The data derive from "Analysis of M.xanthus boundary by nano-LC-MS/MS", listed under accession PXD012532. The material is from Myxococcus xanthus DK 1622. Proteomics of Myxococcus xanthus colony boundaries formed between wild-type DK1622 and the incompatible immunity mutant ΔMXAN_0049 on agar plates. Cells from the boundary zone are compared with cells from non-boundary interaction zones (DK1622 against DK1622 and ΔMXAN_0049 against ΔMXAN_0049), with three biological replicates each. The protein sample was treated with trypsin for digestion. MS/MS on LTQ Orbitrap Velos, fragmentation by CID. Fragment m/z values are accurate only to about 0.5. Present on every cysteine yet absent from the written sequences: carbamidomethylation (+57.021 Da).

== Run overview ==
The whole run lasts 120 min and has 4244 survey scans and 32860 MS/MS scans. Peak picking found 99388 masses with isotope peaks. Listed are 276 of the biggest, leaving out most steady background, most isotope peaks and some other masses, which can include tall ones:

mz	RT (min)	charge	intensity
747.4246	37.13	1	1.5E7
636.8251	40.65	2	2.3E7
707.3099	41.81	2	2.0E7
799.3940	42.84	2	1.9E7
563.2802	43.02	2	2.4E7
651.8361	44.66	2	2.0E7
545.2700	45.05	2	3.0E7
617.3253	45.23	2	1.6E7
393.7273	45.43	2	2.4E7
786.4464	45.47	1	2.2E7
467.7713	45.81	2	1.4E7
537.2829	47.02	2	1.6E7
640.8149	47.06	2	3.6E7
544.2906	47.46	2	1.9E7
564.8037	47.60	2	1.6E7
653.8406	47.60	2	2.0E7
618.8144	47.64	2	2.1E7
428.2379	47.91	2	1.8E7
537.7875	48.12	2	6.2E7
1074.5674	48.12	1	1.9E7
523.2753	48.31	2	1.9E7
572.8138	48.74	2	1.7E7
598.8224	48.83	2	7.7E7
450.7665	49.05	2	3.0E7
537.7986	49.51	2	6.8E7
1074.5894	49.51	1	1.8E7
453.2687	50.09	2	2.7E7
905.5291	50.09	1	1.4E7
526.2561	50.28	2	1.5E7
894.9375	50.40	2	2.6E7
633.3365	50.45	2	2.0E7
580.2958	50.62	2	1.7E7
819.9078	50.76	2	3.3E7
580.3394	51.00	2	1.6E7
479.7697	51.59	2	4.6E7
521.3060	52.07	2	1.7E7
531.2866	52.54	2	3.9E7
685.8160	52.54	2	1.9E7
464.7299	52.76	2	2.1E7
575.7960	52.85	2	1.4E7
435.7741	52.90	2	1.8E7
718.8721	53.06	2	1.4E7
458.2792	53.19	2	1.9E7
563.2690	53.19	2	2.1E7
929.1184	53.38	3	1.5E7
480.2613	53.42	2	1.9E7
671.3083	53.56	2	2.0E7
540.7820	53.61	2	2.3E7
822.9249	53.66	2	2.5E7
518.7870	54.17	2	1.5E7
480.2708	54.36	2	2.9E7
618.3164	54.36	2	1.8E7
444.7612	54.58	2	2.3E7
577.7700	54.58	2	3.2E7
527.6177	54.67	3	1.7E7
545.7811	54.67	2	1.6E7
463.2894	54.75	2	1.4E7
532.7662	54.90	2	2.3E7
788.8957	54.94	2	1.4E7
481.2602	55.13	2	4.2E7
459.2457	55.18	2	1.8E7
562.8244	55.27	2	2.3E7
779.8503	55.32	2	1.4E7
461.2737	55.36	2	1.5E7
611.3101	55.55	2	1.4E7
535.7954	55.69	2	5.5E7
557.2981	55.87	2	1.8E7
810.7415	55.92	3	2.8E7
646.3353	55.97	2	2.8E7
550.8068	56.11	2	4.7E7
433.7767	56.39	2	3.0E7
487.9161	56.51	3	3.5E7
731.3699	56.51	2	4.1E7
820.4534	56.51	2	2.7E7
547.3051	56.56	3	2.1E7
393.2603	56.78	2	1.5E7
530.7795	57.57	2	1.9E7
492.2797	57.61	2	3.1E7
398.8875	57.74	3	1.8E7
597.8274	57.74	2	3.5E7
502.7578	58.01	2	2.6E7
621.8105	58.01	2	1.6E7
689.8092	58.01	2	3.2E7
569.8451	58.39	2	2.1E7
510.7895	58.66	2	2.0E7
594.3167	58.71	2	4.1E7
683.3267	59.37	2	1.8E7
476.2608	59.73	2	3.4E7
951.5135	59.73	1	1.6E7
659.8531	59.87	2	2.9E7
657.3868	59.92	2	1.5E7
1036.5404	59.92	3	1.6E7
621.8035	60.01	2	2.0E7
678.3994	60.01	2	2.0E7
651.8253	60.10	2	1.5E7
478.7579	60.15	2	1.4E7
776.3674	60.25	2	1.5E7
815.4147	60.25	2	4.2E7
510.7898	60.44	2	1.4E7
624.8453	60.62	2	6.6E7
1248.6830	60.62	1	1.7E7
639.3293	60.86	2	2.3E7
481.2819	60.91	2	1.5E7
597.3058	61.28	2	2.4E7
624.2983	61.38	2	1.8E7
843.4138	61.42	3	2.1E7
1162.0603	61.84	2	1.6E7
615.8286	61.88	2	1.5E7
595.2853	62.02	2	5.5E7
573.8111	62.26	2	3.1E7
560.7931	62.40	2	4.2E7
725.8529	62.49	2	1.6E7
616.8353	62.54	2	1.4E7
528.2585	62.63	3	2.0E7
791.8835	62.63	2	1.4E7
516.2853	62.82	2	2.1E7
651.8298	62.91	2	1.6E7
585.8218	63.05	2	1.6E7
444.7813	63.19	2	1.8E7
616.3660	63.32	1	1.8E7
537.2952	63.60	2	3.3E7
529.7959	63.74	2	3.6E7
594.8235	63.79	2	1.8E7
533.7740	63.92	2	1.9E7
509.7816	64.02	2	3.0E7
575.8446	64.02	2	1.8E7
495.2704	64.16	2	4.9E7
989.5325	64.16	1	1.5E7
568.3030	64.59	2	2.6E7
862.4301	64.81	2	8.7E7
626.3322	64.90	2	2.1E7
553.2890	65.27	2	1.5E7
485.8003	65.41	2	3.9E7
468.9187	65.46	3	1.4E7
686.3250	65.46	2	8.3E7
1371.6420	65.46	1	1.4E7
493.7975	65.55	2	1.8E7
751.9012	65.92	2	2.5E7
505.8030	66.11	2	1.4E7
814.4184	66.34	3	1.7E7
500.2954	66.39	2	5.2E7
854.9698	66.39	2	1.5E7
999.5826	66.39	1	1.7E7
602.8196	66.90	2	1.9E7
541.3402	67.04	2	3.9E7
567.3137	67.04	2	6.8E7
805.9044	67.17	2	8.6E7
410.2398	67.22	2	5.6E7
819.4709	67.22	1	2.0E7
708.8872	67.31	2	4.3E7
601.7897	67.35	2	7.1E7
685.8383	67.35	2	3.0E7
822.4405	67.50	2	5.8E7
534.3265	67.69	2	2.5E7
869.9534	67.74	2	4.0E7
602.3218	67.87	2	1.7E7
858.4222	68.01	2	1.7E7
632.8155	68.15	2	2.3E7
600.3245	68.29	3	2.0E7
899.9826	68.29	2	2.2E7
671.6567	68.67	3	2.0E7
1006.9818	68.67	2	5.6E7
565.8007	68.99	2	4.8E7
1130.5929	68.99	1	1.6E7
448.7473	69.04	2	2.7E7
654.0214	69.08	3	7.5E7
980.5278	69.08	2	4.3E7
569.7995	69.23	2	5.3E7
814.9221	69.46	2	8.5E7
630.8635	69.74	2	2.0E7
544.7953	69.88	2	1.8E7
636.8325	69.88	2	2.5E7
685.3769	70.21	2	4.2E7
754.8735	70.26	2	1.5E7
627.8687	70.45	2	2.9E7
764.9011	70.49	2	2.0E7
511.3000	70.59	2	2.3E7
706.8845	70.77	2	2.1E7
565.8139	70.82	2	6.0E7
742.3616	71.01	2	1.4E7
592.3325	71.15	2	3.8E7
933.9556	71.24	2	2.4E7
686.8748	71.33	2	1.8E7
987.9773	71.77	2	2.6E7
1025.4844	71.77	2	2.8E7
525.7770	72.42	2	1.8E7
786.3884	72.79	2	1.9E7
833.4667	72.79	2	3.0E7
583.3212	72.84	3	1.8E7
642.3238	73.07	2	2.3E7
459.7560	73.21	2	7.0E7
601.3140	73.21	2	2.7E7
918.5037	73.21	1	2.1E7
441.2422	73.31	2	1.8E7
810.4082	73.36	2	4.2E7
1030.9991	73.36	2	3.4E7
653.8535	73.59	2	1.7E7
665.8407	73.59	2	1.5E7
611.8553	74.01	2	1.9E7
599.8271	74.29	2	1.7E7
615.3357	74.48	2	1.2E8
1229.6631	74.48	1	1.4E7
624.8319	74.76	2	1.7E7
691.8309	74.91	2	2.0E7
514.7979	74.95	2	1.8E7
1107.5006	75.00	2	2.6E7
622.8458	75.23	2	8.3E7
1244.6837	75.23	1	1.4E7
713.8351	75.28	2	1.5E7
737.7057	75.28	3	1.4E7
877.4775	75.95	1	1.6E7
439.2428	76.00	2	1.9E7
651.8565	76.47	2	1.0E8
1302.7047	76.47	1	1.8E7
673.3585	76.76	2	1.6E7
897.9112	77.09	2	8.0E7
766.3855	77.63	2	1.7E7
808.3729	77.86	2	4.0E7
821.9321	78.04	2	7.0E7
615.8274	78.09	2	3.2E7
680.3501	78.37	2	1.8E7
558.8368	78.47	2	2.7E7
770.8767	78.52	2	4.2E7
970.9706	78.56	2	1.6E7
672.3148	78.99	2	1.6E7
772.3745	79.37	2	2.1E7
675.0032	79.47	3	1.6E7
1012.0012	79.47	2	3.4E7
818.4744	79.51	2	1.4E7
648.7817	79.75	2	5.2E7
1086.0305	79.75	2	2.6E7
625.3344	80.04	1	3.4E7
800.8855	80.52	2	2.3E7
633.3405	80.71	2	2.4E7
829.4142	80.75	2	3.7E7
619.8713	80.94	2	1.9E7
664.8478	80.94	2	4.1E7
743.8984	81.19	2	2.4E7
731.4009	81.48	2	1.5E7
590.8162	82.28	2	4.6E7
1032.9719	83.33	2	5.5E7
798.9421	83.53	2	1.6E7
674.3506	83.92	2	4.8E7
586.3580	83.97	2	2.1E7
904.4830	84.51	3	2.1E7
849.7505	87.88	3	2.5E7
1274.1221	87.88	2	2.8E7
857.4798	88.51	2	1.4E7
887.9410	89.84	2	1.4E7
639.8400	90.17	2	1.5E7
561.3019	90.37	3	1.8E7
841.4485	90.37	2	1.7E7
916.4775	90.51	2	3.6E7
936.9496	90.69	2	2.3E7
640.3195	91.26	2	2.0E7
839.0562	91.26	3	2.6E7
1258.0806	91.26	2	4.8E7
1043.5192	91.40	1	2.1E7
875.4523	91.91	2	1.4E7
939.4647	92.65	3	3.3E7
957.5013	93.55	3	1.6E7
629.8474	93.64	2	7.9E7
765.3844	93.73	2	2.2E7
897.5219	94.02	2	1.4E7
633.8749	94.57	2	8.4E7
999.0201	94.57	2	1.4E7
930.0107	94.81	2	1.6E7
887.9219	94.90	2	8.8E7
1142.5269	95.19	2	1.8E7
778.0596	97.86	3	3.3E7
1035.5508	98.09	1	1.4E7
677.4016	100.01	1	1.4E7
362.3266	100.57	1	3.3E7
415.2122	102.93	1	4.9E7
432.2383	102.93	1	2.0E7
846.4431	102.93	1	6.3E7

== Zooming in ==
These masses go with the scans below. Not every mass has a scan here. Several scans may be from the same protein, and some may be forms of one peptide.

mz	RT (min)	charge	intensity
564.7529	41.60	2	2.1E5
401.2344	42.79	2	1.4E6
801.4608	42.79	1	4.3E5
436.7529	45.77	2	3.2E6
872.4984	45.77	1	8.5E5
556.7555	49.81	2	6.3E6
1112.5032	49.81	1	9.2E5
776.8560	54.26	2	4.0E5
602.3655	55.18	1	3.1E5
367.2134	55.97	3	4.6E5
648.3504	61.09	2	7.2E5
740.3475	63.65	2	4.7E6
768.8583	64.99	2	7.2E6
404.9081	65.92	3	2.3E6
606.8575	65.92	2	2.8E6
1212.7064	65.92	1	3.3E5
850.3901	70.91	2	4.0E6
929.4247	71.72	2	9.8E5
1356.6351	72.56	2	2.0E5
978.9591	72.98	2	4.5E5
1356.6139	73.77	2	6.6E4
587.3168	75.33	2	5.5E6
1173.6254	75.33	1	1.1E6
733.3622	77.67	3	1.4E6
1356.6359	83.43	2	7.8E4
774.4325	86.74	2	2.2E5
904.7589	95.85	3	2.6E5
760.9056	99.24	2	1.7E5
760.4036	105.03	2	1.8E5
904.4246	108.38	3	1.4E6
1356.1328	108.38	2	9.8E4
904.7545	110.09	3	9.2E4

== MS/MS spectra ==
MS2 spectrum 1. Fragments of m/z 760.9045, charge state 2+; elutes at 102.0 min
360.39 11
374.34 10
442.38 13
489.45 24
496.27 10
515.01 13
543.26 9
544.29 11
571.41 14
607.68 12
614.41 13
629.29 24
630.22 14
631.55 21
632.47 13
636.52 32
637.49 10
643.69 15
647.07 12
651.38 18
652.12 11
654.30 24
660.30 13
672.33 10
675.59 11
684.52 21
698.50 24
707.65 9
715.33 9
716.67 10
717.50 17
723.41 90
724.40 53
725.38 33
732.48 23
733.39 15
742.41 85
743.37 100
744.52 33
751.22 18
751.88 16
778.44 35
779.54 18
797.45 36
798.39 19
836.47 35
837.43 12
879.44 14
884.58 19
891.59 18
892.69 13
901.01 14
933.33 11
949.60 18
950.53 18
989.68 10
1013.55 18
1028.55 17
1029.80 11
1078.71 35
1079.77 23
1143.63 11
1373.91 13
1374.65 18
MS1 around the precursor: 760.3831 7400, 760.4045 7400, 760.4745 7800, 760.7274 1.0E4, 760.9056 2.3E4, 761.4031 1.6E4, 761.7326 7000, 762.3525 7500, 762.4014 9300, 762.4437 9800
Peak assignments:
  374.34 y3
  442.38 b5
  489.45 y4
  543.26 a6
  571.41 b6
  636.52 y5
  637.49 y5 iso1
  647.07 y11^2+
  684.52 b7
  723.41 y6
  724.40 y6 iso1
  797.45 b8
  798.39 b8 iso1
  836.47 y7
  837.43 y7 iso1
  884.58 b9
  949.60 y8
  1013.55 b10-H2O
  1078.71 y9
  1079.77 y9 iso1
  1373.91 b13 or y12-H2O
Suggested sequence: AGVDVELLSFDQVK with an M+1 precursor (good, 90%)
Protein: TonB-dependent transporter Oar (oar, P38370)

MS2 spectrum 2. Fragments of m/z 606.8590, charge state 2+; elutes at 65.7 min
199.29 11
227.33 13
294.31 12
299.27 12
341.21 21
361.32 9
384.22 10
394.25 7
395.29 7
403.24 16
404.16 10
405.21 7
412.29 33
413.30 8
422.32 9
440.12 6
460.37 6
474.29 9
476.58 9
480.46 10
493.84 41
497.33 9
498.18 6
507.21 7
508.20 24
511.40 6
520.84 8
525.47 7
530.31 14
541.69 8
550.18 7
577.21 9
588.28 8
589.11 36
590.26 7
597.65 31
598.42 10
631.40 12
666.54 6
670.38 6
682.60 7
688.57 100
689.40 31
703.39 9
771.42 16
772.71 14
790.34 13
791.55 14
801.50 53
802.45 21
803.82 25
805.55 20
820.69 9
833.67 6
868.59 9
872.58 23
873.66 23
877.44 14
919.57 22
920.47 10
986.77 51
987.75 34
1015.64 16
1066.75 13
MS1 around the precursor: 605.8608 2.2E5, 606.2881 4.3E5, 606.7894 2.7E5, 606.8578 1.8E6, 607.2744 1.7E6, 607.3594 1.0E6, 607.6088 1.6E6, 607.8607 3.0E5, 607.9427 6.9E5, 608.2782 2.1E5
Peak assignments:
  199.29 a2
  227.33 b2
  294.31 y2
  341.21 b3
  384.22 a4
  394.25 b4-H2O
  395.29 b4-NH3
  412.29 b4
  413.30 b4 iso1
  460.37 b9^2+
  493.84 y9^2+
  497.33 a5
  525.47 b5
  530.31 y4
  597.65 p-H2O^2+
  631.40 y5
  666.54 b7-NH3
  670.38 y6-H2O
  688.57 y6
  689.40 y6 iso1
  801.50 y7
  872.58 y8
  919.57 b9
  920.47 b9 iso1
  986.77 y9
  987.75 y9 iso1
  1066.75 b10
Suggested sequence: LLNALGTHVFK (firm, 99%)
Protein: TonB-dependent transporter Oar (oar, P38370)

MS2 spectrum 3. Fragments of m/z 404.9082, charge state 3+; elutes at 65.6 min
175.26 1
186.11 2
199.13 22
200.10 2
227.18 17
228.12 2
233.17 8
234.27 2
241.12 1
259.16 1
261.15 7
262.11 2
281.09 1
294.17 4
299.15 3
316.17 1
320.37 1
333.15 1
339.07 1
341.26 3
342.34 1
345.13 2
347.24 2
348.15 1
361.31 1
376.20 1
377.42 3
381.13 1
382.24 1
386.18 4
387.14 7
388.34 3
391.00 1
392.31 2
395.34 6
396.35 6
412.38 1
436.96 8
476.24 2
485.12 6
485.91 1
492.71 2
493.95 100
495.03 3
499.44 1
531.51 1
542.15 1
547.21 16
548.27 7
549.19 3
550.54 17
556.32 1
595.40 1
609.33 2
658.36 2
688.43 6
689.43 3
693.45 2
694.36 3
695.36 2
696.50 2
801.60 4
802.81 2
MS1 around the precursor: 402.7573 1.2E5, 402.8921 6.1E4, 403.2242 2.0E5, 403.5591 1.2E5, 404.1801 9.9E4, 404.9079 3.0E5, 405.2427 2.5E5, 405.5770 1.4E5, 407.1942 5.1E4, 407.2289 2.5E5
Same neutral mass as scan 2, in a different charge state and at about the same time. Shared peaks include scan 2's b2, b3, y2, y6, y7 and y9^2+.
Peak assignments:
  199.13 a2
  227.18 b2
  294.17 y2
  341.26 b3
  392.31 y7-H2O^2+
  395.34 b4-NH3
  436.96 y8^2+
  493.95 y9^2+
  550.54 y10^2+
  688.43 y6
  689.43 y6 iso1
  801.60 y7
Suggested sequence: LLNALGTHVFK (firm, 99%)
Protein: TonB-dependent transporter Oar (oar, P38370)

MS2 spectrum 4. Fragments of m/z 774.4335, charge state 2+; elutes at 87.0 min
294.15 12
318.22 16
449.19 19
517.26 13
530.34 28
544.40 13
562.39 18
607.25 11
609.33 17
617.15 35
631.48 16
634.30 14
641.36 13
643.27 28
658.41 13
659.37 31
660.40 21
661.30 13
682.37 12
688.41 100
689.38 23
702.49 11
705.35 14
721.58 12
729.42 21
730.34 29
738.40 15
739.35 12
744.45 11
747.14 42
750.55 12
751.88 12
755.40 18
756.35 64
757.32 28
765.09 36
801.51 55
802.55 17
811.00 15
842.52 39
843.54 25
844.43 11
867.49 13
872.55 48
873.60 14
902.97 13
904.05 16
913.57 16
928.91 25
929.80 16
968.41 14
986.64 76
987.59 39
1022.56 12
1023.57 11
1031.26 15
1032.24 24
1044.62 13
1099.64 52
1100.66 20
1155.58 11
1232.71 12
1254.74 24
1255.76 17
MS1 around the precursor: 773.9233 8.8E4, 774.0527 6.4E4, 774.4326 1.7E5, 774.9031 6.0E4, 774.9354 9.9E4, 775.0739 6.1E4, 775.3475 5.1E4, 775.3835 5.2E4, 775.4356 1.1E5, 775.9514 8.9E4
Compared with scan 2, the neutral mass is about 335.15 Da heavier. The peaks in common include that scan's y2, y4, y5, y6, y7, y8 and y9. Moved by the same mass: that scan's b2 to 562.39 (b5 here), b9 to 1254.74 (b12 here).
Peak assignments:
  294.15 y2
  318.22 b3-H2O
  449.19 b4
  530.34 y4
  544.40 b5-H2O
  562.39 b5
  631.48 y5
  658.41 b6-H2O
  659.37 b6-NH3
  688.41 y6
  689.38 y6 iso1
  729.42 b7-H2O
  765.09 p-H2O^2+
  801.51 y7
  802.55 y7 iso1
  842.52 b8-H2O
  872.55 y8
  873.60 y8 iso1
  986.64 y9
  987.59 y9 iso1
  1099.64 y10
  1100.66 y10 iso1
  1155.58 b11
  1254.74 b12
  1255.76 b12 iso1
Suggested sequence: ATYLLNALGTHVFK (firm, 99%)
Protein: TonB-dependent transporter Oar (oar, P38370)

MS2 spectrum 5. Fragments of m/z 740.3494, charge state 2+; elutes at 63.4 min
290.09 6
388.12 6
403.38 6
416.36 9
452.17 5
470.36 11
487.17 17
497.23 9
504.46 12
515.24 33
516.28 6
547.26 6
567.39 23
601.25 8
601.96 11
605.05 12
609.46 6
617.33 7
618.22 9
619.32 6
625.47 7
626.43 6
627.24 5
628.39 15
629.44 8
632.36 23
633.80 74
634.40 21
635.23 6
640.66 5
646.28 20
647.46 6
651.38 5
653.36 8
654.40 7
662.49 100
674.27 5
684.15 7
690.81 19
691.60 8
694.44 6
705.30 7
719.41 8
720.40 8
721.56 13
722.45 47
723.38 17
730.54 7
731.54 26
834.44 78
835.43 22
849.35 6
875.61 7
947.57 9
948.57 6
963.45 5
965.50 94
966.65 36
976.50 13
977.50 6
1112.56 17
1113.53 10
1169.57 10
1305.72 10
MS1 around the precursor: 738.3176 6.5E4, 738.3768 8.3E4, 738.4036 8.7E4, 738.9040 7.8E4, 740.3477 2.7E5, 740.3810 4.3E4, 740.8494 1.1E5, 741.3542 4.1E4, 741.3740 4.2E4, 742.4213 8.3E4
Peak assignments:
  290.09 y2
  403.38 y3
  497.23 b6-H2O
  504.46 y4
  515.24 b6
  516.28 b6 iso1
  628.39 b7-H2O
  629.44 b7-H2O iso1
  632.36 y5
  633.80 y11^2+
  646.28 b7
  647.46 b7 iso1
  653.36 y12-H2O^2+
  662.49 y12^2+
  690.81 y13^2+
  705.30 a8
  731.54 p-H2O^2+
  834.44 y7
  835.43 y7 iso1
  947.57 y8-H2O
  948.57 y8-H2O iso1
  965.50 y8
  966.65 y8 iso1
  976.50 b10
  977.50 b10 iso1
  1112.56 y9
  1113.53 y9 iso1
  1169.57 y10
  1305.72 b13
Suggested sequence: VGGPGFMSDQTLDR (firm, 99%)
Protein: TonB-dependent transporter Oar (oar, P38370)

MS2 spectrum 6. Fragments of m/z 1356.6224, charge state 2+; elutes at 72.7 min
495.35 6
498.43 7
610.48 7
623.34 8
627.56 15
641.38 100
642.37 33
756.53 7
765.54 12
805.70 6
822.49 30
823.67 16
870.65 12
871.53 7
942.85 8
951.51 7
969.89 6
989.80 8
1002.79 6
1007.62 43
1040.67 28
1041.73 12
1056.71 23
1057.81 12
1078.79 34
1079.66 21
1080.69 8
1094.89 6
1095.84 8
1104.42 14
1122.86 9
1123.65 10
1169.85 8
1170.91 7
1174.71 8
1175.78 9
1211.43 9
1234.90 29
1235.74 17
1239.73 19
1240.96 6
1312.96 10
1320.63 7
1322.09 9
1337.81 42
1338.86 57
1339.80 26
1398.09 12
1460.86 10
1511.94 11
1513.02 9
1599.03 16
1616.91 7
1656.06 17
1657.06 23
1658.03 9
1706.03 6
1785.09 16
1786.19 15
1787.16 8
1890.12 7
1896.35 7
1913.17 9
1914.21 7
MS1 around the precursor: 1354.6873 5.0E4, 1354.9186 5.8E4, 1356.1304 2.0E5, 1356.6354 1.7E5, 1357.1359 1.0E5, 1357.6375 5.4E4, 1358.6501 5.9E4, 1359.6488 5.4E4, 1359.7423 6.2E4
Peak assignments:
  498.43 y4
  756.53 y15^2+
  765.54 y7
  805.70 y8-NH3
  822.49 y8
  823.67 y8 iso1
  989.80 y10-H2O
  1007.62 y10
  1040.67 b10-NH3
  1041.73 b10-NH3 iso1
  1078.79 y11
  1079.66 y11 iso1
  1095.84 y21-H2O^2+
  1211.43 y24^2+
  1234.90 y13
  1235.74 y13 iso1
  1239.73 y25^2+
  1398.09 y14
  1460.86 b14-H2O
  1511.94 y15
  1513.02 y15 iso1
  1599.03 y16
  1616.91 b16-H2O
  1656.06 y17
  1706.03 b17
  1785.09 y18
  1786.19 y18 iso1
Suggested sequence: AYGGGVFFQ(+0.98)EGSNYGVAGQGPAVHDAR (tentative, 55%); AYGGGVFFQEGSN(+0.98)YGVAGQGPAVHDAR (speculative, 20%); AYGGGVFFQEGSNYGVAGQGPAVHDAR with an M+1 precursor (speculative, 15%)
Protein: TonB-dependent transporter Oar (oar, P38370)

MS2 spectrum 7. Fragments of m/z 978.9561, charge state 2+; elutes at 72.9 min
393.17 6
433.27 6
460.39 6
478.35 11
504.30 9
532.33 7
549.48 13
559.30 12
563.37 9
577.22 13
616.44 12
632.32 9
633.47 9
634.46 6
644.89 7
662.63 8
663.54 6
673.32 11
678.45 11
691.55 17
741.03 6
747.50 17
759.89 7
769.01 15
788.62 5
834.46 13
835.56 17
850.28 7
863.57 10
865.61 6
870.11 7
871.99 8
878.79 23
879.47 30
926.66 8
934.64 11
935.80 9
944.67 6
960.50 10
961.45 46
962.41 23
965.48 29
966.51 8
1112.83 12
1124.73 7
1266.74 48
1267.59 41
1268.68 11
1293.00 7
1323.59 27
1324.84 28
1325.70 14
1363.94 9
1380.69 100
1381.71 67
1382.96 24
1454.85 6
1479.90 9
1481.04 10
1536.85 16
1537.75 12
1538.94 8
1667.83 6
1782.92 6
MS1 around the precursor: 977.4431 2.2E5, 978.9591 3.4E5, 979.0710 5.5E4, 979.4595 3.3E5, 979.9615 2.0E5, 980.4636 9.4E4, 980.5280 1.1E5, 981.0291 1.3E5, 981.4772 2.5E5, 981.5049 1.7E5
Relative to scan 5, this peptide measures about 477.21 Da heavier. Shared peaks include that scan's y4, y5, y7, y8, y9 and y12^2+. Shifted by that mass: that scan's b13 to 1782.92 (b18 here).
Peak assignments:
  393.17 a4
  460.39 b5-H2O
  478.35 b5
  504.30 y4
  549.48 a6
  559.30 b6-H2O
  577.22 b6
  616.44 b7-H2O
  632.32 y5
  662.63 y12^2+
  673.32 b8-H2O
  691.55 b8
  747.50 y6
  759.89 y15-H2O^2+
  769.01 y15^2+
  788.62 b9
  834.46 y7
  870.11 y17-H2O^2+
  965.48 y8
  966.51 y8 iso1
  1112.83 y9
  1266.74 y11
  1267.59 y11 iso1
  1323.59 y12
  1380.69 y13
  1381.71 y13 iso1
  1479.90 y14
  1536.85 y15
  1667.83 b17
  1782.92 b18
Suggested sequence: VTGYGVGGPGFMSDQTLDR (firm, 99%)
Protein: TonB-dependent transporter Oar (oar, P38370)

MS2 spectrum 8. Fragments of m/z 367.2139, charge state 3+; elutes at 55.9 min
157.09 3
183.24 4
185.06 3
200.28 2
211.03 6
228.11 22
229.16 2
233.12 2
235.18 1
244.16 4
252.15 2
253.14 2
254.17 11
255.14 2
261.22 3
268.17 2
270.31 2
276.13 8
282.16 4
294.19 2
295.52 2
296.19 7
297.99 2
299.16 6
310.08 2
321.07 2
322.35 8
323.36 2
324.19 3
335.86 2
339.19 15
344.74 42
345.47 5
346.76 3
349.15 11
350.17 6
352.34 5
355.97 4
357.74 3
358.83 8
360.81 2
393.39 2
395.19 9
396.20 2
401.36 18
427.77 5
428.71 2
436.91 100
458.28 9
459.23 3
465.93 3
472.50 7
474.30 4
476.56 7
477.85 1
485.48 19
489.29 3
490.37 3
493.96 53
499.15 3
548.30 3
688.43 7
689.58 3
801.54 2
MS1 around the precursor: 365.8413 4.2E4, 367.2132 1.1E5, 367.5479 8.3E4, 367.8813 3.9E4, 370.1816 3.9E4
Relative to scan 3, this peptide measures about 113.08 Da lighter. The peaks in common include that scan's y6, y7, y8^2+ and y9^2+. Shifted by that mass: scan 3's b3 to 228.11 (b2 here).
Peak assignments:
  228.11 b2
  282.16 b3-NH3
  299.16 b3
  344.74 y6^2+
  401.36 y7^2+
  436.91 y8^2+
  493.96 y9^2+
  688.43 y6
  689.58 y6 iso1
  801.54 y7
Suggested sequence: LNALGTHVFK (firm, 99%)
Protein: TonB-dependent transporter Oar (oar, P38370)

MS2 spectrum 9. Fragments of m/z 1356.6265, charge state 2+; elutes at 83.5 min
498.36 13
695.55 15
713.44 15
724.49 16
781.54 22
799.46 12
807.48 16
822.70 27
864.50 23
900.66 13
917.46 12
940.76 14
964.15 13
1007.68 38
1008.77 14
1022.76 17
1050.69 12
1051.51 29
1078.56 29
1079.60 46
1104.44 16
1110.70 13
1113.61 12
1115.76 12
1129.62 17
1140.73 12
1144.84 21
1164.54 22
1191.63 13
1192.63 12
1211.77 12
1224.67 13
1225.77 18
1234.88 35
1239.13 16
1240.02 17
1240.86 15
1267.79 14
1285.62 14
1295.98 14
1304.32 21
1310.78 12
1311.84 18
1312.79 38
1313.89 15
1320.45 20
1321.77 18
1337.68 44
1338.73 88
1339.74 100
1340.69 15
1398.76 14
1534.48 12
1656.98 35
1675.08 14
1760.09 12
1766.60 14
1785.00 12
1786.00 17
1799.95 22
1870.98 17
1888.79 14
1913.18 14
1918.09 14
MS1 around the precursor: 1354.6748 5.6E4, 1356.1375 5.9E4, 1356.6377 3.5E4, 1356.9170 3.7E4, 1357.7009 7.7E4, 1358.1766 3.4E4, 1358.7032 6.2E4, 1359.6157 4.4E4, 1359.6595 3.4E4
Peak assignments:
  498.36 y4
  781.54 b8-H2O
  799.46 b8
  822.70 y8
  1007.68 y10
  1008.77 y10 iso1
  1078.56 y11
  1104.44 y21^2+
  1113.61 b11
  1234.88 y13
  1785.00 y18
  1913.18 y19
Suggested sequence: AYGGGVFFQEGSNYGVAGQGPAVHDAR with an M+1 precursor (tentative, 60%); AYGGGVFFQEGSNYGVAGQ(+0.98)GPAVHDAR (speculative, 5%); something else (speculative, 35%)
Protein: TonB-dependent transporter Oar (oar, P38370), if the peptide is right

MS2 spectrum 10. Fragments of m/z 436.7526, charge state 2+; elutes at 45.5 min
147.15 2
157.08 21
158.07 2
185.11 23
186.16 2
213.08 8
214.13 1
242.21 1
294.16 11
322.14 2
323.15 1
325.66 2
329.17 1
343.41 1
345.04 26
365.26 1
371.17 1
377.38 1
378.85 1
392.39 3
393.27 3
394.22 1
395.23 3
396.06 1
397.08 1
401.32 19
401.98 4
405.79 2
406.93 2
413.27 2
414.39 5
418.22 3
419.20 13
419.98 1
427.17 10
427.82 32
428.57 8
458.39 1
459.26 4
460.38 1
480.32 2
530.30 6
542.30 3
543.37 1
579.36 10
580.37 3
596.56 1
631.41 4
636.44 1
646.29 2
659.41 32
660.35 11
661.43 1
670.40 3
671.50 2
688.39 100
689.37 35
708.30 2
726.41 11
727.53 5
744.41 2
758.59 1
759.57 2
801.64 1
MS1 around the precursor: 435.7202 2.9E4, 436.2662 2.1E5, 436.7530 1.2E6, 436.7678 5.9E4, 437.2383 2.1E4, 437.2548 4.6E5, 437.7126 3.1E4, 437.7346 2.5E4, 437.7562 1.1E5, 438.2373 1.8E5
Against scan 8, the neutral mass is about 227.13 Da lighter. Recurring here: scan 8's y6, y6^2+ and y7^2+.
Peak assignments:
  147.15 y1
  157.08 a2
  185.11 b2
  294.16 y2
  345.04 y6^2+
  393.27 y3
  401.32 y7^2+
  427.82 p-H2O^2+
  480.32 b5
  530.30 y4
  579.36 b6
  580.37 b6 iso1
  631.41 y5
  670.40 y6-H2O
  671.50 y6-H2O iso1
  688.39 y6
  689.37 y6 iso1
  726.41 b7
  727.53 b7 iso1
Suggested sequence: ALGTHVFK (firm, 99%)
Protein: TonB-dependent transporter Oar (oar, P38370)

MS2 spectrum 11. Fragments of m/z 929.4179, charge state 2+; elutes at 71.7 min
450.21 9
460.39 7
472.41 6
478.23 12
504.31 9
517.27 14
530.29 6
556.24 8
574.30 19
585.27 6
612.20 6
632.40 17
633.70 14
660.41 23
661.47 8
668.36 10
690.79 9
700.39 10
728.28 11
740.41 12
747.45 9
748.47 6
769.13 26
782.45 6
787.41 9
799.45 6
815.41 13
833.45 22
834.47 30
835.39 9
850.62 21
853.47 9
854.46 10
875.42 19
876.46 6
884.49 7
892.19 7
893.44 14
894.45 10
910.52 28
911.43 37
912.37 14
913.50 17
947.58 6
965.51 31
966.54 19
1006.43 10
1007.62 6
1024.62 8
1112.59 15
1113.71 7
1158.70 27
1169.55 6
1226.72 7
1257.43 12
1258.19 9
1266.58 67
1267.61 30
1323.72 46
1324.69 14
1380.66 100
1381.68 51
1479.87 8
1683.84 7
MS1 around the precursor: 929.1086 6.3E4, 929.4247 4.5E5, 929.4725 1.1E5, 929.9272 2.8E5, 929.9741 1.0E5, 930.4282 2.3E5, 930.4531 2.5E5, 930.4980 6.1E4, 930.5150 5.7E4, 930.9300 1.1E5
Against scan 7, this peptide measures about 99.08 Da lighter. Recurring here: scan 7's y7, y8, y9, y11, y12, y13, y14 and y15^2+. Shifted by that mass: scan 7's b6 to 478.23 (b5 here), b18 to 1683.84 (b17 here).
Peak assignments:
  450.21 a5
  460.39 b5-H2O
  478.23 b5
  504.31 y4
  517.27 b6-H2O
  574.30 b7-H2O
  585.27 y10^2+
  632.40 y5
  690.79 y13^2+
  740.41 y14^2+
  747.45 y6
  769.13 y15^2+
  834.47 y7
  835.39 y7 iso1
  850.62 y16^2+
  875.42 b10-H2O
  893.44 b10
  894.45 b10 iso1
  947.58 y8-H2O
  965.51 y8
  966.54 y8 iso1
  1006.43 b11-H2O
  1007.62 b11-H2O iso1
  1024.62 b11
  1112.59 y9
  1113.71 y9 iso1
  1169.55 y10
  1226.72 b13
  1266.58 y11
  1267.61 y11 iso1
  1323.72 y12
  1324.69 y12 iso1
  1380.66 y13
  1381.68 y13 iso1
  1479.87 y14
  1683.84 b17
Suggested sequence: TGYGVGGPGFMSDQTLDR (firm, 99%)
Protein: TonB-dependent transporter Oar (oar, P38370)

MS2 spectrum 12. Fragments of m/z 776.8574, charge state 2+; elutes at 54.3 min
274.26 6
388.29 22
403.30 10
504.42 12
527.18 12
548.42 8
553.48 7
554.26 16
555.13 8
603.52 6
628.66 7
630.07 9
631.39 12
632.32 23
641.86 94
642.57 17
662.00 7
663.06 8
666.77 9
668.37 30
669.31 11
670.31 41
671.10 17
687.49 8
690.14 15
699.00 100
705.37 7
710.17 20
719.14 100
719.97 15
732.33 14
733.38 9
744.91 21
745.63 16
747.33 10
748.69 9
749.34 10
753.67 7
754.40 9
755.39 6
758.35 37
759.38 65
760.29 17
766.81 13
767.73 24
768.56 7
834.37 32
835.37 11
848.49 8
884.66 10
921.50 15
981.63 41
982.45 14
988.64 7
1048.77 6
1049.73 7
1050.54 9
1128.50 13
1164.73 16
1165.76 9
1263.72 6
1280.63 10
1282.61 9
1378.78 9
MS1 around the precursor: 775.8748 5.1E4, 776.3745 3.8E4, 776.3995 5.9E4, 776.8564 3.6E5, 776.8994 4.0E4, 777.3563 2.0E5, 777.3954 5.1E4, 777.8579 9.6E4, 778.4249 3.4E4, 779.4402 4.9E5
Relative to scan 5, the neutral mass is about 73.02 Da heavier. The peaks in common include scan 5's y3, y4, y5 and y7. Moved by the same mass, divided by the ion's charge: that scan's b7 to 719.14 (b8 here), y11^2+ to 670.31 (y12^2+ here), y12^2+ to 699.00 (y13^2+ here).
Peak assignments:
  403.30 y3
  504.42 y4
  554.26 b7-H2O
  555.13 b7-H2O iso1
  632.32 y5
  641.86 y11^2+
  670.31 y12^2+
  699.00 y13^2+
  719.14 b8
  719.97 b8 iso1
  747.33 y6
  767.73 p-H2O^2+
  834.37 y7
  835.37 y7 iso1
  921.50 b10
  981.63 y8
  982.45 y8 iso1
  1128.50 y9
  1263.72 b13
  1282.61 y11
Suggested sequence: GVGGPGFM(+15.99)SDQTLDR (firm, 99%)
Protein: TonB-dependent transporter Oar (oar, P38370)

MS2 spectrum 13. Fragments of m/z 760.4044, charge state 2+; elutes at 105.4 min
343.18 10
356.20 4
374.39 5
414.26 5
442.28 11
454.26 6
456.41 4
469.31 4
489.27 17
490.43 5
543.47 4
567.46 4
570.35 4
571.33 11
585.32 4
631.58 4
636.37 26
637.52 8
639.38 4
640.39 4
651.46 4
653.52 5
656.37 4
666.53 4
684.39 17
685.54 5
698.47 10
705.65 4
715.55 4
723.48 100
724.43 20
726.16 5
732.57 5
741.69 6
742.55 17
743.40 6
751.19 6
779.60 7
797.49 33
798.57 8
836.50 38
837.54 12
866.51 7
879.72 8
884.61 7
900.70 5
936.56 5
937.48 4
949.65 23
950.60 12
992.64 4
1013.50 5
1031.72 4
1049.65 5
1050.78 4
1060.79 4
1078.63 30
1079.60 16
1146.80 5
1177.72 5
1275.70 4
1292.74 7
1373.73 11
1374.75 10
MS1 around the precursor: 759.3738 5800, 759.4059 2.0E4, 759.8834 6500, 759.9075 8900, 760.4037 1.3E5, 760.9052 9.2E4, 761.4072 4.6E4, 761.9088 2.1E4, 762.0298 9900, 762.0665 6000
Peak assignments:
  343.18 b4
  356.20 y3-H2O
  374.39 y3
  414.26 a5
  442.28 b5
  489.27 y4
  490.43 y4 iso1
  571.33 b6
  636.37 y5
  637.52 y5 iso1
  656.37 a7
  666.53 b7-H2O
  684.39 b7
  685.54 b7 iso1
  723.48 y6
  724.43 y6 iso1
  779.60 b8-H2O
  797.49 b8
  798.57 b8 iso1
  836.50 y7
  837.54 y7 iso1
  866.51 b9-H2O
  884.61 b9
  949.65 y8
  950.60 y8 iso1
  1013.50 b10-H2O
  1031.72 b10
  1078.63 y9
  1079.60 y9 iso1
  1177.72 y10
  1275.70 y11-NH3
  1292.74 y11
  1373.73 b13
Suggested sequence: AGVDVELLSFDQVK (firm, 99%)
Protein: TonB-dependent transporter Oar (oar, P38370)

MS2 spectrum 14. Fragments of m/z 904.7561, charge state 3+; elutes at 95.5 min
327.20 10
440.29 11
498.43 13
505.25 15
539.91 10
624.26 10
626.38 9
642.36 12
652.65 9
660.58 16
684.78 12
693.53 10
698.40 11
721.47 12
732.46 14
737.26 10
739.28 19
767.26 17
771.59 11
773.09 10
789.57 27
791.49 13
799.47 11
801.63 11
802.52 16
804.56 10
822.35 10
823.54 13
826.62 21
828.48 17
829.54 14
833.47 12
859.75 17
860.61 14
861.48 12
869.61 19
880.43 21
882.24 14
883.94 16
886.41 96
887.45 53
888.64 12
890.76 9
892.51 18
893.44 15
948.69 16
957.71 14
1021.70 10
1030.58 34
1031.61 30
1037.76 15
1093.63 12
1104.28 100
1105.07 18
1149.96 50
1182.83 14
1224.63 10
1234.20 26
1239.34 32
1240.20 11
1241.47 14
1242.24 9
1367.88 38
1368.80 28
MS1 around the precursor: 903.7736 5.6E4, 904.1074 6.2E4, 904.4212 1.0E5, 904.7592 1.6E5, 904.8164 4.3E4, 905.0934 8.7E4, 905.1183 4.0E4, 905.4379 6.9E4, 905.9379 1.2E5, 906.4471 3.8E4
Peak assignments:
  498.43 y4
  505.25 b6
  539.91 y11^2+
  739.28 b14^2+
  799.47 b8
  822.35 y8
  826.62 y25^3+
  828.48 y17^2+
  1030.58 y20^2+
  1104.28 y21^2+
  1224.63 b25-H2O^2+
  1239.34 y25^2+
Suggested sequence: AYGGGVFFQEGSNYGVAGQGPAVHDAR with an M+1 precursor (tentative, 60%); AYGGGVFFQEGSNYGVAGQ(+0.98)GPAVHDAR (speculative, 10%); AYGGGVFFQEGSN(+0.98)YGVAGQGPAVHDAR (speculative, 10%); AYGGGVFFQ(+0.98)EGSNYGVAGQGPAVHDAR (speculative, 5%); something else (speculative, 15%)
Protein: TonB-dependent transporter Oar (oar, P38370)

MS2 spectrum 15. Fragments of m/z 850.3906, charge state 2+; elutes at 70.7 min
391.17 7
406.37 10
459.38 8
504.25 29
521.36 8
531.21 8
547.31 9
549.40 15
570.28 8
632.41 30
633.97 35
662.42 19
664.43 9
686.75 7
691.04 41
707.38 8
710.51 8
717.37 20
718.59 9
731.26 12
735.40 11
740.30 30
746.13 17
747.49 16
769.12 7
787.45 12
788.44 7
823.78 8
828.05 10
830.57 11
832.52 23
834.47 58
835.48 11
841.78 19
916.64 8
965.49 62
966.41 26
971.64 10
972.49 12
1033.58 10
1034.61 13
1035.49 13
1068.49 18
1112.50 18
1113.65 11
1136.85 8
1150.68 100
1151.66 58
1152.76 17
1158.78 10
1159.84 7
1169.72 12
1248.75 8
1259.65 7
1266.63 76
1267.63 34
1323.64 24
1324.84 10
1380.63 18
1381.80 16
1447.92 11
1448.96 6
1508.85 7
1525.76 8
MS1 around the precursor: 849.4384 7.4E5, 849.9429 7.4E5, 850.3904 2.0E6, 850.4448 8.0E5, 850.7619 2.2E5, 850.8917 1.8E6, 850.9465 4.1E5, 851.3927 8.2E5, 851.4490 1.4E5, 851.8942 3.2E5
Compared with scan 11, the neutral mass is about 158.05 Da lighter. Shared peaks include that scan's y8, y9, y11, y12, y13, y13^2+, y14^2+ and y15^2+. Shifted by that mass: scan 11's b10 to 735.40 (b8 here), b13 to 1068.49 (b11 here), b17 to 1525.76 (b15 here).
Peak assignments:
  504.25 y4
  531.21 b6
  570.28 b7-H2O
  632.41 y5
  633.97 y11^2+
  662.42 y12^2+
  691.04 y13^2+
  707.38 a8
  717.37 b8-H2O
  735.40 b8
  740.30 y14^2+
  747.49 y6
  769.12 y15^2+
  834.47 y7
  835.48 y7 iso1
  965.49 y8
  966.41 y8 iso1
  1068.49 b11
  1112.50 y9
  1113.65 y9 iso1
  1248.75 y11-H2O
  1266.63 y11
  1267.63 y11 iso1
  1323.64 y12
  1380.63 y13
  1381.80 y13 iso1
  1508.85 b15-NH3
  1525.76 b15
Suggested sequence: YGVGGPGFMSDQTLDR (firm, 99%)
Protein: TonB-dependent transporter Oar (oar, P38370)

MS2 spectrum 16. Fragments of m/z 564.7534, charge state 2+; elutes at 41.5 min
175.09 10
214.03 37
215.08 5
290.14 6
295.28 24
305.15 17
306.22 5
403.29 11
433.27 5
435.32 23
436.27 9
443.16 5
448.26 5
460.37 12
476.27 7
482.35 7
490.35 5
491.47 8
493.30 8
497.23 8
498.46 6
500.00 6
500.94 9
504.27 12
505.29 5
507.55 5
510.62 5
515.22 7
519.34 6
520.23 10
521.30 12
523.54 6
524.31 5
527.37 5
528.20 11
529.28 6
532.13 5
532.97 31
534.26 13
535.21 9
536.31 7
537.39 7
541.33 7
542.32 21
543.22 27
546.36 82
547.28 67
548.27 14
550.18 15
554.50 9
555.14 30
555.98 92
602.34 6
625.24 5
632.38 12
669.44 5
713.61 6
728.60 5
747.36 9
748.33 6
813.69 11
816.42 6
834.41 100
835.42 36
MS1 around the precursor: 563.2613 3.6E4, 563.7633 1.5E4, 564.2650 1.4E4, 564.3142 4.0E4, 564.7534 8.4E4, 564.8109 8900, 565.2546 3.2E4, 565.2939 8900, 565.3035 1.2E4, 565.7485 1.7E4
Against scan 12, this peptide measures about 424.21 Da lighter. Recurring here: scan 12's y3, y4, y5, y6 and y7. Shifted by that mass: that scan's b8 to 295.28 (b2 here), b10 to 497.23 (b4 here).
Peak assignments:
  175.09 y1
  290.14 y2
  295.28 b2
  403.29 y3
  491.47 y8^2+
  497.23 b4
  504.27 y4
  505.29 y4 iso1
  555.98 p-H2O^2+
  625.24 b5
  632.38 y5
  747.36 y6
  816.42 y7-H2O
  834.41 y7
  835.42 y7 iso1
Suggested sequence: FM(+15.99)SDQTLDR (firm, 99%)
Protein: TonB-dependent transporter Oar (oar, P38370)

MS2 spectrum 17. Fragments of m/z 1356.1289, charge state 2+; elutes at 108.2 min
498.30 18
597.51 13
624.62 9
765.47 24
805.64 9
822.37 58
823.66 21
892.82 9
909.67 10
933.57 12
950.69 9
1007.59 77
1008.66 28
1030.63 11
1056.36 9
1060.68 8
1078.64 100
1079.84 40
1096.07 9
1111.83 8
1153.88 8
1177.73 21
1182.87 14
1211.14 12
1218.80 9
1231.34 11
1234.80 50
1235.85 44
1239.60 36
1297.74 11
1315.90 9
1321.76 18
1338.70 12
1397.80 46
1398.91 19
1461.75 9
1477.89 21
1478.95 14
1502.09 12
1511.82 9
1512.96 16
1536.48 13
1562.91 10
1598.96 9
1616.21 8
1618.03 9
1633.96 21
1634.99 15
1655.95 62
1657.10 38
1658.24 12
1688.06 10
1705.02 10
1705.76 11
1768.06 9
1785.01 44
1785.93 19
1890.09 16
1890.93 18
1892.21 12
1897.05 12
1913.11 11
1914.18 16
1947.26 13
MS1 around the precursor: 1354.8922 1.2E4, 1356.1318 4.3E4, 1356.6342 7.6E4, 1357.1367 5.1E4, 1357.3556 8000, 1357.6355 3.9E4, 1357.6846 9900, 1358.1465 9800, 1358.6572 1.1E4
Peak assignments:
  498.30 y4
  597.51 y5
  765.47 y7
  822.37 y8
  909.67 b9-H2O
  933.57 y9-NH3
  950.69 y9
  1007.59 y10
  1008.66 y10 iso1
  1030.63 y20^2+
  1056.36 b10
  1060.68 y11-H2O
  1078.64 y11
  1153.88 y22^2+
  1177.73 y12
  1234.80 y13
  1235.85 y13 iso1
  1297.74 b13-NH3
  1397.80 y14
  1398.91 y14 iso1
  1477.89 b14
  1478.95 b14 iso1
  1511.82 y15
  1598.96 y16
  1633.96 b16
  1634.99 b16 iso1
  1655.95 y17
  1657.10 y17 iso1
  1705.02 b17
  1785.01 y18
  1785.93 y18 iso1
  1890.09 b19
  1890.93 b19 iso1
  1913.11 y19
  1914.18 y19 iso1
Suggested sequence: AYGGGVFFQEGSNYGVAGQGPAVHDAR (firm, 99%)
Protein: TonB-dependent transporter Oar (oar, P38370)

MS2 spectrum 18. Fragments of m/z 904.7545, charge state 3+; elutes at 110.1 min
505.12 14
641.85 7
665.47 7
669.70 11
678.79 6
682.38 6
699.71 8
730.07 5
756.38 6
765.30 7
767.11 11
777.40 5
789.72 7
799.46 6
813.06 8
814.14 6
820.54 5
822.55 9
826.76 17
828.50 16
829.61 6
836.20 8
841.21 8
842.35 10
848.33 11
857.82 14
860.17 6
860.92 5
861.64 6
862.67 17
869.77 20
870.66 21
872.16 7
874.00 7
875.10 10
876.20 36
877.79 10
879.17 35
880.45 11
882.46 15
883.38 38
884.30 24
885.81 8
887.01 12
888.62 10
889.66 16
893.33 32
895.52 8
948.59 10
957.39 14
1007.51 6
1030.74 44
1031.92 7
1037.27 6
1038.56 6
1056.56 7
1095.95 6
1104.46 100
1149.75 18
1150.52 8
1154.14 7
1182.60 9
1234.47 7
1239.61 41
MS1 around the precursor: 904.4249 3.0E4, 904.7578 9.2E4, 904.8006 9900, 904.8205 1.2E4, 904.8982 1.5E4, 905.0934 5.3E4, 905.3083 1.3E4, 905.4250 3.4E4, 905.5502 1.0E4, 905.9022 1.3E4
Relative to scan 17, the neutral mass is about 1.00 Da heavier. Shared peaks include scan 17's b10, y7, y8, y10, y20^2+ and y22^2+.
Peak assignments:
  505.12 b6 or y15^3+
  765.30 y7
  799.46 b8
  822.55 y8
  893.33 y18^2+
  948.59 y19-H2O^2+
  957.39 y19^2+
  1007.51 y10
  1030.74 y20^2+
  1038.56 b10-H2O
  1056.56 b10
  1104.46 y21^2+
  1154.14 y22^2+
  1182.60 y23^2+ or b12-H2O
  1239.61 y25^2+
Suggested sequence: AYGGGVFFQEGSN(+0.98)YGVAGQGPAVHDAR (tentative, 55%); AYGGGVFFQ(+0.98)EGSNYGVAGQGPAVHDAR (speculative, 20%); AYGGGVFFQEGSNYGVAGQ(+0.98)GPAVHDAR (speculative, 10%); something else (speculative, 15%)
The fragments leave the site open.
Protein: TonB-dependent transporter Oar (oar, P38370)

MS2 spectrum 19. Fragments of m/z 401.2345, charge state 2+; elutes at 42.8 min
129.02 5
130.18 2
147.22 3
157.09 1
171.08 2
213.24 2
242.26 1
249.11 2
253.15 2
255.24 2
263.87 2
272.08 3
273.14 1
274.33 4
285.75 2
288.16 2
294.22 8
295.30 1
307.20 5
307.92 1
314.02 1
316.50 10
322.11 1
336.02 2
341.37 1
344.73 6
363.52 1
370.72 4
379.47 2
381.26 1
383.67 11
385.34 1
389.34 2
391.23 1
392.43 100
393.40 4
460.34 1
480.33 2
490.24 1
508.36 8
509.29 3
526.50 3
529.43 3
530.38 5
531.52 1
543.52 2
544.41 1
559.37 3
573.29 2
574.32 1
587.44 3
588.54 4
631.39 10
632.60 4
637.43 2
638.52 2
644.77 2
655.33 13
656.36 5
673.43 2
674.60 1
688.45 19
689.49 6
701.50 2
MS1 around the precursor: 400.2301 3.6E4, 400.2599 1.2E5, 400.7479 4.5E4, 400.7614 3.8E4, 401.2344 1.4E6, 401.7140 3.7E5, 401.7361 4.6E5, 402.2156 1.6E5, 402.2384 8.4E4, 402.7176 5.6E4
Relative to scan 10, this peptide measures about 71.04 Da lighter. Shared peaks include scan 10's y1, y2, y4, y5, y6 and y6^2+. Moved by the same mass: scan 10's b6 to 508.36 (b5 here), b7 to 655.33 (b6 here).
Peak assignments:
  147.22 y1
  171.08 b2
  272.08 b3
  294.22 y2
  316.50 y5^2+
  344.73 y6^2+
  392.43 p-H2O^2+
  508.36 b5
  509.29 b5 iso1
  530.38 y4
  531.52 y4 iso1
  631.39 y5
  637.43 b6-H2O
  655.33 b6
  656.36 b6 iso1
  688.45 y6
  689.49 y6 iso1
Suggested sequence: LGTHVFK (firm, 99%)
Protein: TonB-dependent transporter Oar (oar, P38370)

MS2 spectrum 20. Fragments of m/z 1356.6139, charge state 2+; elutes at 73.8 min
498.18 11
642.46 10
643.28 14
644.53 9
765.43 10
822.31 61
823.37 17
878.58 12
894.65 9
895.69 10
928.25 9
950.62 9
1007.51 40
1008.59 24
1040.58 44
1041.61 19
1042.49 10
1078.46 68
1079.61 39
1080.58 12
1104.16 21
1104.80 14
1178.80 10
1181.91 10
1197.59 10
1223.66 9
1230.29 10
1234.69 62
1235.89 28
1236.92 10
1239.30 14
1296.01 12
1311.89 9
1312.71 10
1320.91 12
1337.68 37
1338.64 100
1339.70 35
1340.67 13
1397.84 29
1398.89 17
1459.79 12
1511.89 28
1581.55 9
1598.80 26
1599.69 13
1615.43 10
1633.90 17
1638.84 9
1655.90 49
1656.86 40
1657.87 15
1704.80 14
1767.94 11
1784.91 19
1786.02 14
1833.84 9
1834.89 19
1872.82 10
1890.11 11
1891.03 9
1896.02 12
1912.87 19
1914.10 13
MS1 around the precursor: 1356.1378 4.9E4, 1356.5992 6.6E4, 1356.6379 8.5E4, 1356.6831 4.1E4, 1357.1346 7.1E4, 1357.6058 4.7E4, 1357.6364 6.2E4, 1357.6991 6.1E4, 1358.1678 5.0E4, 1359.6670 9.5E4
Peak assignments:
  498.18 y4
  765.43 y7
  822.31 y8
  823.37 y8 iso1
  950.62 y9
  1007.51 y10
  1008.59 y10 iso1
  1078.46 y11
  1079.61 y11 iso1
  1104.16 y21^2+
  1234.69 y13
  1239.30 y25^2+
  1320.91 y26^2+
  1397.84 y14
  1398.89 y14 iso1
  1459.79 b14-H2O
  1511.89 y15
  1598.80 y16
  1599.69 y16 iso1
  1633.90 b16
  1638.84 y17-NH3
  1655.90 y17
  1656.86 y17 iso1
  1704.80 b17
  1767.94 y18-NH3
  1784.91 y18
  1786.02 y18 iso1
  1872.82 b19-NH3
  1912.87 y19
Suggested sequence: AYGGGVFFQEGSNYGVAGQGPAVHDAR with an M+1 precursor (good, 90%)
Protein: TonB-dependent transporter Oar (oar, P38370)

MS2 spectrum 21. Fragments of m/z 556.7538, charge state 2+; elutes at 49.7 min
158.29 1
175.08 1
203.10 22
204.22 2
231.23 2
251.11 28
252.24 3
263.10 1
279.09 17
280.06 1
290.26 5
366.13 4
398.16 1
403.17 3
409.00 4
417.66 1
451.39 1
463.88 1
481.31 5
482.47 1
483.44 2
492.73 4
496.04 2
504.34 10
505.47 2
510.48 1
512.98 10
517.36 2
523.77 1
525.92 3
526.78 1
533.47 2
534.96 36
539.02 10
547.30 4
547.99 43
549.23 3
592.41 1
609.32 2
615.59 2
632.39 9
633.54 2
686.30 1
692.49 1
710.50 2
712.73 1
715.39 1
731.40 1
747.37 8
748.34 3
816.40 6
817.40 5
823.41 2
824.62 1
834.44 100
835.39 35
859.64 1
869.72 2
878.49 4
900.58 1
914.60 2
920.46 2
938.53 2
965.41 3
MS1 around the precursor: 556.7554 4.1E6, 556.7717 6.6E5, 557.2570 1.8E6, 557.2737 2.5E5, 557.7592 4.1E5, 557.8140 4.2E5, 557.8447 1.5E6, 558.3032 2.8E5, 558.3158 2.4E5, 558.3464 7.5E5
Compared with scan 16, this peptide measures about 16.00 Da lighter. Recurring here: that scan's y2, y3, y4, y5, y6 and y7. Shifted by that mass, divided by the ion's charge: scan 16's b2 to 279.09, b4 to 481.31, b5 to 609.32, y8^2+ to 483.44.
Peak assignments:
  251.11 a2
  279.09 b2
  290.26 y2
  366.13 b3
  403.17 y3
  481.31 b4
  482.47 b4 iso1
  483.44 y8^2+
  504.34 y4
  505.47 y4 iso1
  547.99 p-H2O^2+
  609.32 b5
  632.39 y5
  633.54 y5 iso1
  747.37 y6
  748.34 y6 iso1
  816.40 y7-H2O
  834.44 y7
  835.39 y7 iso1
  965.41 y8
Suggested sequence: FMSDQTLDR (firm, 99%)
Protein: TonB-dependent transporter Oar (oar, P38370)

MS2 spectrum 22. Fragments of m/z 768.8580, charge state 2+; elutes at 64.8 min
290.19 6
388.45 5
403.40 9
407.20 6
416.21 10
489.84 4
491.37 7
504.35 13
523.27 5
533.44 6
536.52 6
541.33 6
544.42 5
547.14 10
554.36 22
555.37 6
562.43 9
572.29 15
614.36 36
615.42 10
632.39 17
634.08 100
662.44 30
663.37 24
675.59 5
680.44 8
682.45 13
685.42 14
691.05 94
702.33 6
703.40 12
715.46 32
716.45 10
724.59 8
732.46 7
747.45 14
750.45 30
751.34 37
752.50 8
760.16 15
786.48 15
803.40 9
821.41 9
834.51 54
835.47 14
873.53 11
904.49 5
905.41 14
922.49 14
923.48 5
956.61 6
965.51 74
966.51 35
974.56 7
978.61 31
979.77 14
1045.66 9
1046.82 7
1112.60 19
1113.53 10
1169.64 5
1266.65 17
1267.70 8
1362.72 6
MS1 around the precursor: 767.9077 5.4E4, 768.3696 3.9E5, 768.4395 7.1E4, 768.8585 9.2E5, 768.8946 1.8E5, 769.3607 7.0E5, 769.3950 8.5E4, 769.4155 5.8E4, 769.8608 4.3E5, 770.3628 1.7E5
Compared with scan 12, the neutral mass is about 16.00 Da lighter. Shared peaks include scan 12's y3, y4, y5, y6 and y7. Moved by the same mass: that scan's b8 to 703.40, b10 to 905.41, y8 to 965.51, y9 to 1112.60, y11 to 1266.65.
Peak assignments:
  290.19 y2
  403.40 y3
  407.20 b6-H2O
  504.35 y4
  544.42 a7
  554.36 b7-H2O
  572.29 b7
  614.36 y5-H2O
  615.42 y5-H2O iso1
  632.39 y5
  634.08 y11^2+
  662.44 y12^2+
  685.42 b8-H2O
  691.05 y13^2+
  703.40 b8
  747.45 y6
  760.16 p-H2O^2+
  834.51 y7
  835.47 y7 iso1
  905.41 b10
  965.51 y8
  966.51 y8 iso1
  1112.60 y9
  1113.53 y9 iso1
  1169.64 y10
  1266.65 y11
  1267.70 y11 iso1
Suggested sequence: GVGGPGFMSDQTLDR (firm, 99%)
Protein: TonB-dependent transporter Oar (oar, P38370)

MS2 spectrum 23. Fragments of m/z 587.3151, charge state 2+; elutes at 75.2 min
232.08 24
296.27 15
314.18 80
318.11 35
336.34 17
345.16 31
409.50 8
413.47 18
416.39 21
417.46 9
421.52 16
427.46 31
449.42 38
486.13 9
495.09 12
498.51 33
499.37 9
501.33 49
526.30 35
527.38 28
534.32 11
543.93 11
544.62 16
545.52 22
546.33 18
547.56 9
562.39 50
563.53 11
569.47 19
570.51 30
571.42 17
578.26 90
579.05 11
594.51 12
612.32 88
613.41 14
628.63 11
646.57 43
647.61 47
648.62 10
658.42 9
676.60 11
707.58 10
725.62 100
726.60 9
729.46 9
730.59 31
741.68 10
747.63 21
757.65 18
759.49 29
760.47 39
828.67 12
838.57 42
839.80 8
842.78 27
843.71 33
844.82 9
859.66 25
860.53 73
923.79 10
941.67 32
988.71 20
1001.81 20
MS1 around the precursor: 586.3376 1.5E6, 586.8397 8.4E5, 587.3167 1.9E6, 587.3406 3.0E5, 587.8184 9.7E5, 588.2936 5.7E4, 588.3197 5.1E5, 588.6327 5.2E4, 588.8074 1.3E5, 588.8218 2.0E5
Relative to scan 4, this peptide measures about 374.24 Da lighter. The peaks in common include scan 4's b4 and b5. Moved by the same mass: scan 4's y6 to 314.18 (y3 here), y7 to 427.46 (y4 here), y8 to 498.51 (y5 here), y9 to 612.32 (y6 here), y10 to 725.62 (y7 here).
Peak assignments:
  296.27 y3-H2O
  314.18 y3
  336.34 b3
  427.46 y4
  449.42 b4
  498.51 y5
  499.37 y5 iso1
  501.33 y9^2+
  562.39 b5
  563.53 b5 iso1
  578.26 p-H2O^2+
  612.32 y6
  613.41 y6 iso1
  658.42 b6-H2O
  676.60 b6
  725.62 y7
  726.60 y7 iso1
  729.46 b7-H2O
  747.63 b7
  838.57 y8
  860.53 b8
Suggested sequence: ATYLLNALGTH (firm, 99%)
Protein: TonB-dependent transporter Oar (oar, P38370)

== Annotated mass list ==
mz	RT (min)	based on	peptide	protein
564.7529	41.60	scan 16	FM(+15.99)SDQTLDR	oar
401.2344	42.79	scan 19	LGTHVFK	oar
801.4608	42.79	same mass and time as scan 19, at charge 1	LGTHVFK	oar
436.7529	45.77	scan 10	ALGTHVFK	oar
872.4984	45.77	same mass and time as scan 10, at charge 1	ALGTHVFK	oar
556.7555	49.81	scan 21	FMSDQTLDR	oar
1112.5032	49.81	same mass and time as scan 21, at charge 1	FMSDQTLDR	oar
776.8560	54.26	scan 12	GVGGPGFM(+15.99)SDQTLDR	oar
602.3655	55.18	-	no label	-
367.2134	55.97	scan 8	LNALGTHVFK	oar
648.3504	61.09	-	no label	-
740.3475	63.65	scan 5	VGGPGFMSDQTLDR	oar
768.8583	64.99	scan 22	GVGGPGFMSDQTLDR	oar
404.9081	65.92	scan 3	LLNALGTHVFK	oar
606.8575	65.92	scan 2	LLNALGTHVFK	oar
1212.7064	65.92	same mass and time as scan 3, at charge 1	LLNALGTHVFK	oar
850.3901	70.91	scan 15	YGVGGPGFMSDQTLDR	oar
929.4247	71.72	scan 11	TGYGVGGPGFMSDQTLDR	oar
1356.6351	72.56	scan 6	AYGGGVFFQ(+0.98)EGSNYGVAGQGPAVHDAR (modification uncertain)	oar
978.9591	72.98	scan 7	VTGYGVGGPGFMSDQTLDR	oar
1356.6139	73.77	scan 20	AYGGGVFFQEGSNYGVAGQGPAVHDAR with an M+1 precursor	oar
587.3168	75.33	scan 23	ATYLLNALGTH	oar
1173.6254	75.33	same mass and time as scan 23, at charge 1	ATYLLNALGTH	oar
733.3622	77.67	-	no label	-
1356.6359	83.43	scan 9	AYGGGVFFQEGSNYGVAGQGPAVHDAR with an M+1 precursor (uncertain)	oar, if the peptide is right
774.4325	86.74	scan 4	ATYLLNALGTHVFK	oar
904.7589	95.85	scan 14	AYGGGVFFQEGSNYGVAGQGPAVHDAR with an M+1 precursor (modification uncertain)	oar
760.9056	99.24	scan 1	AGVDVELLSFDQVK with an M+1 precursor	oar
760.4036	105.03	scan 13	AGVDVELLSFDQVK	oar
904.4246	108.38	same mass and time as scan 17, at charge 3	AYGGGVFFQEGSNYGVAGQGPAVHDAR	oar
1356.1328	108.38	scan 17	AYGGGVFFQEGSNYGVAGQGPAVHDAR	oar
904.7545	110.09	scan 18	AYGGGVFFQEGSN(+0.98)YGVAGQGPAVHDAR (site uncertain)	oar

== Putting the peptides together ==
- Scans 1, 2, 3, 4, 5, 6, 7, 8, 10, 11, 12, 13, 14, 15, 16, 17, 18, 19, 20, 21, 22 and 23: 14 peptides of TonB-dependent transporter Oar (oar, P38370). These scans cover residues 506-524 and 531-585 of its 1061 residues. Scan 9 may belong here too.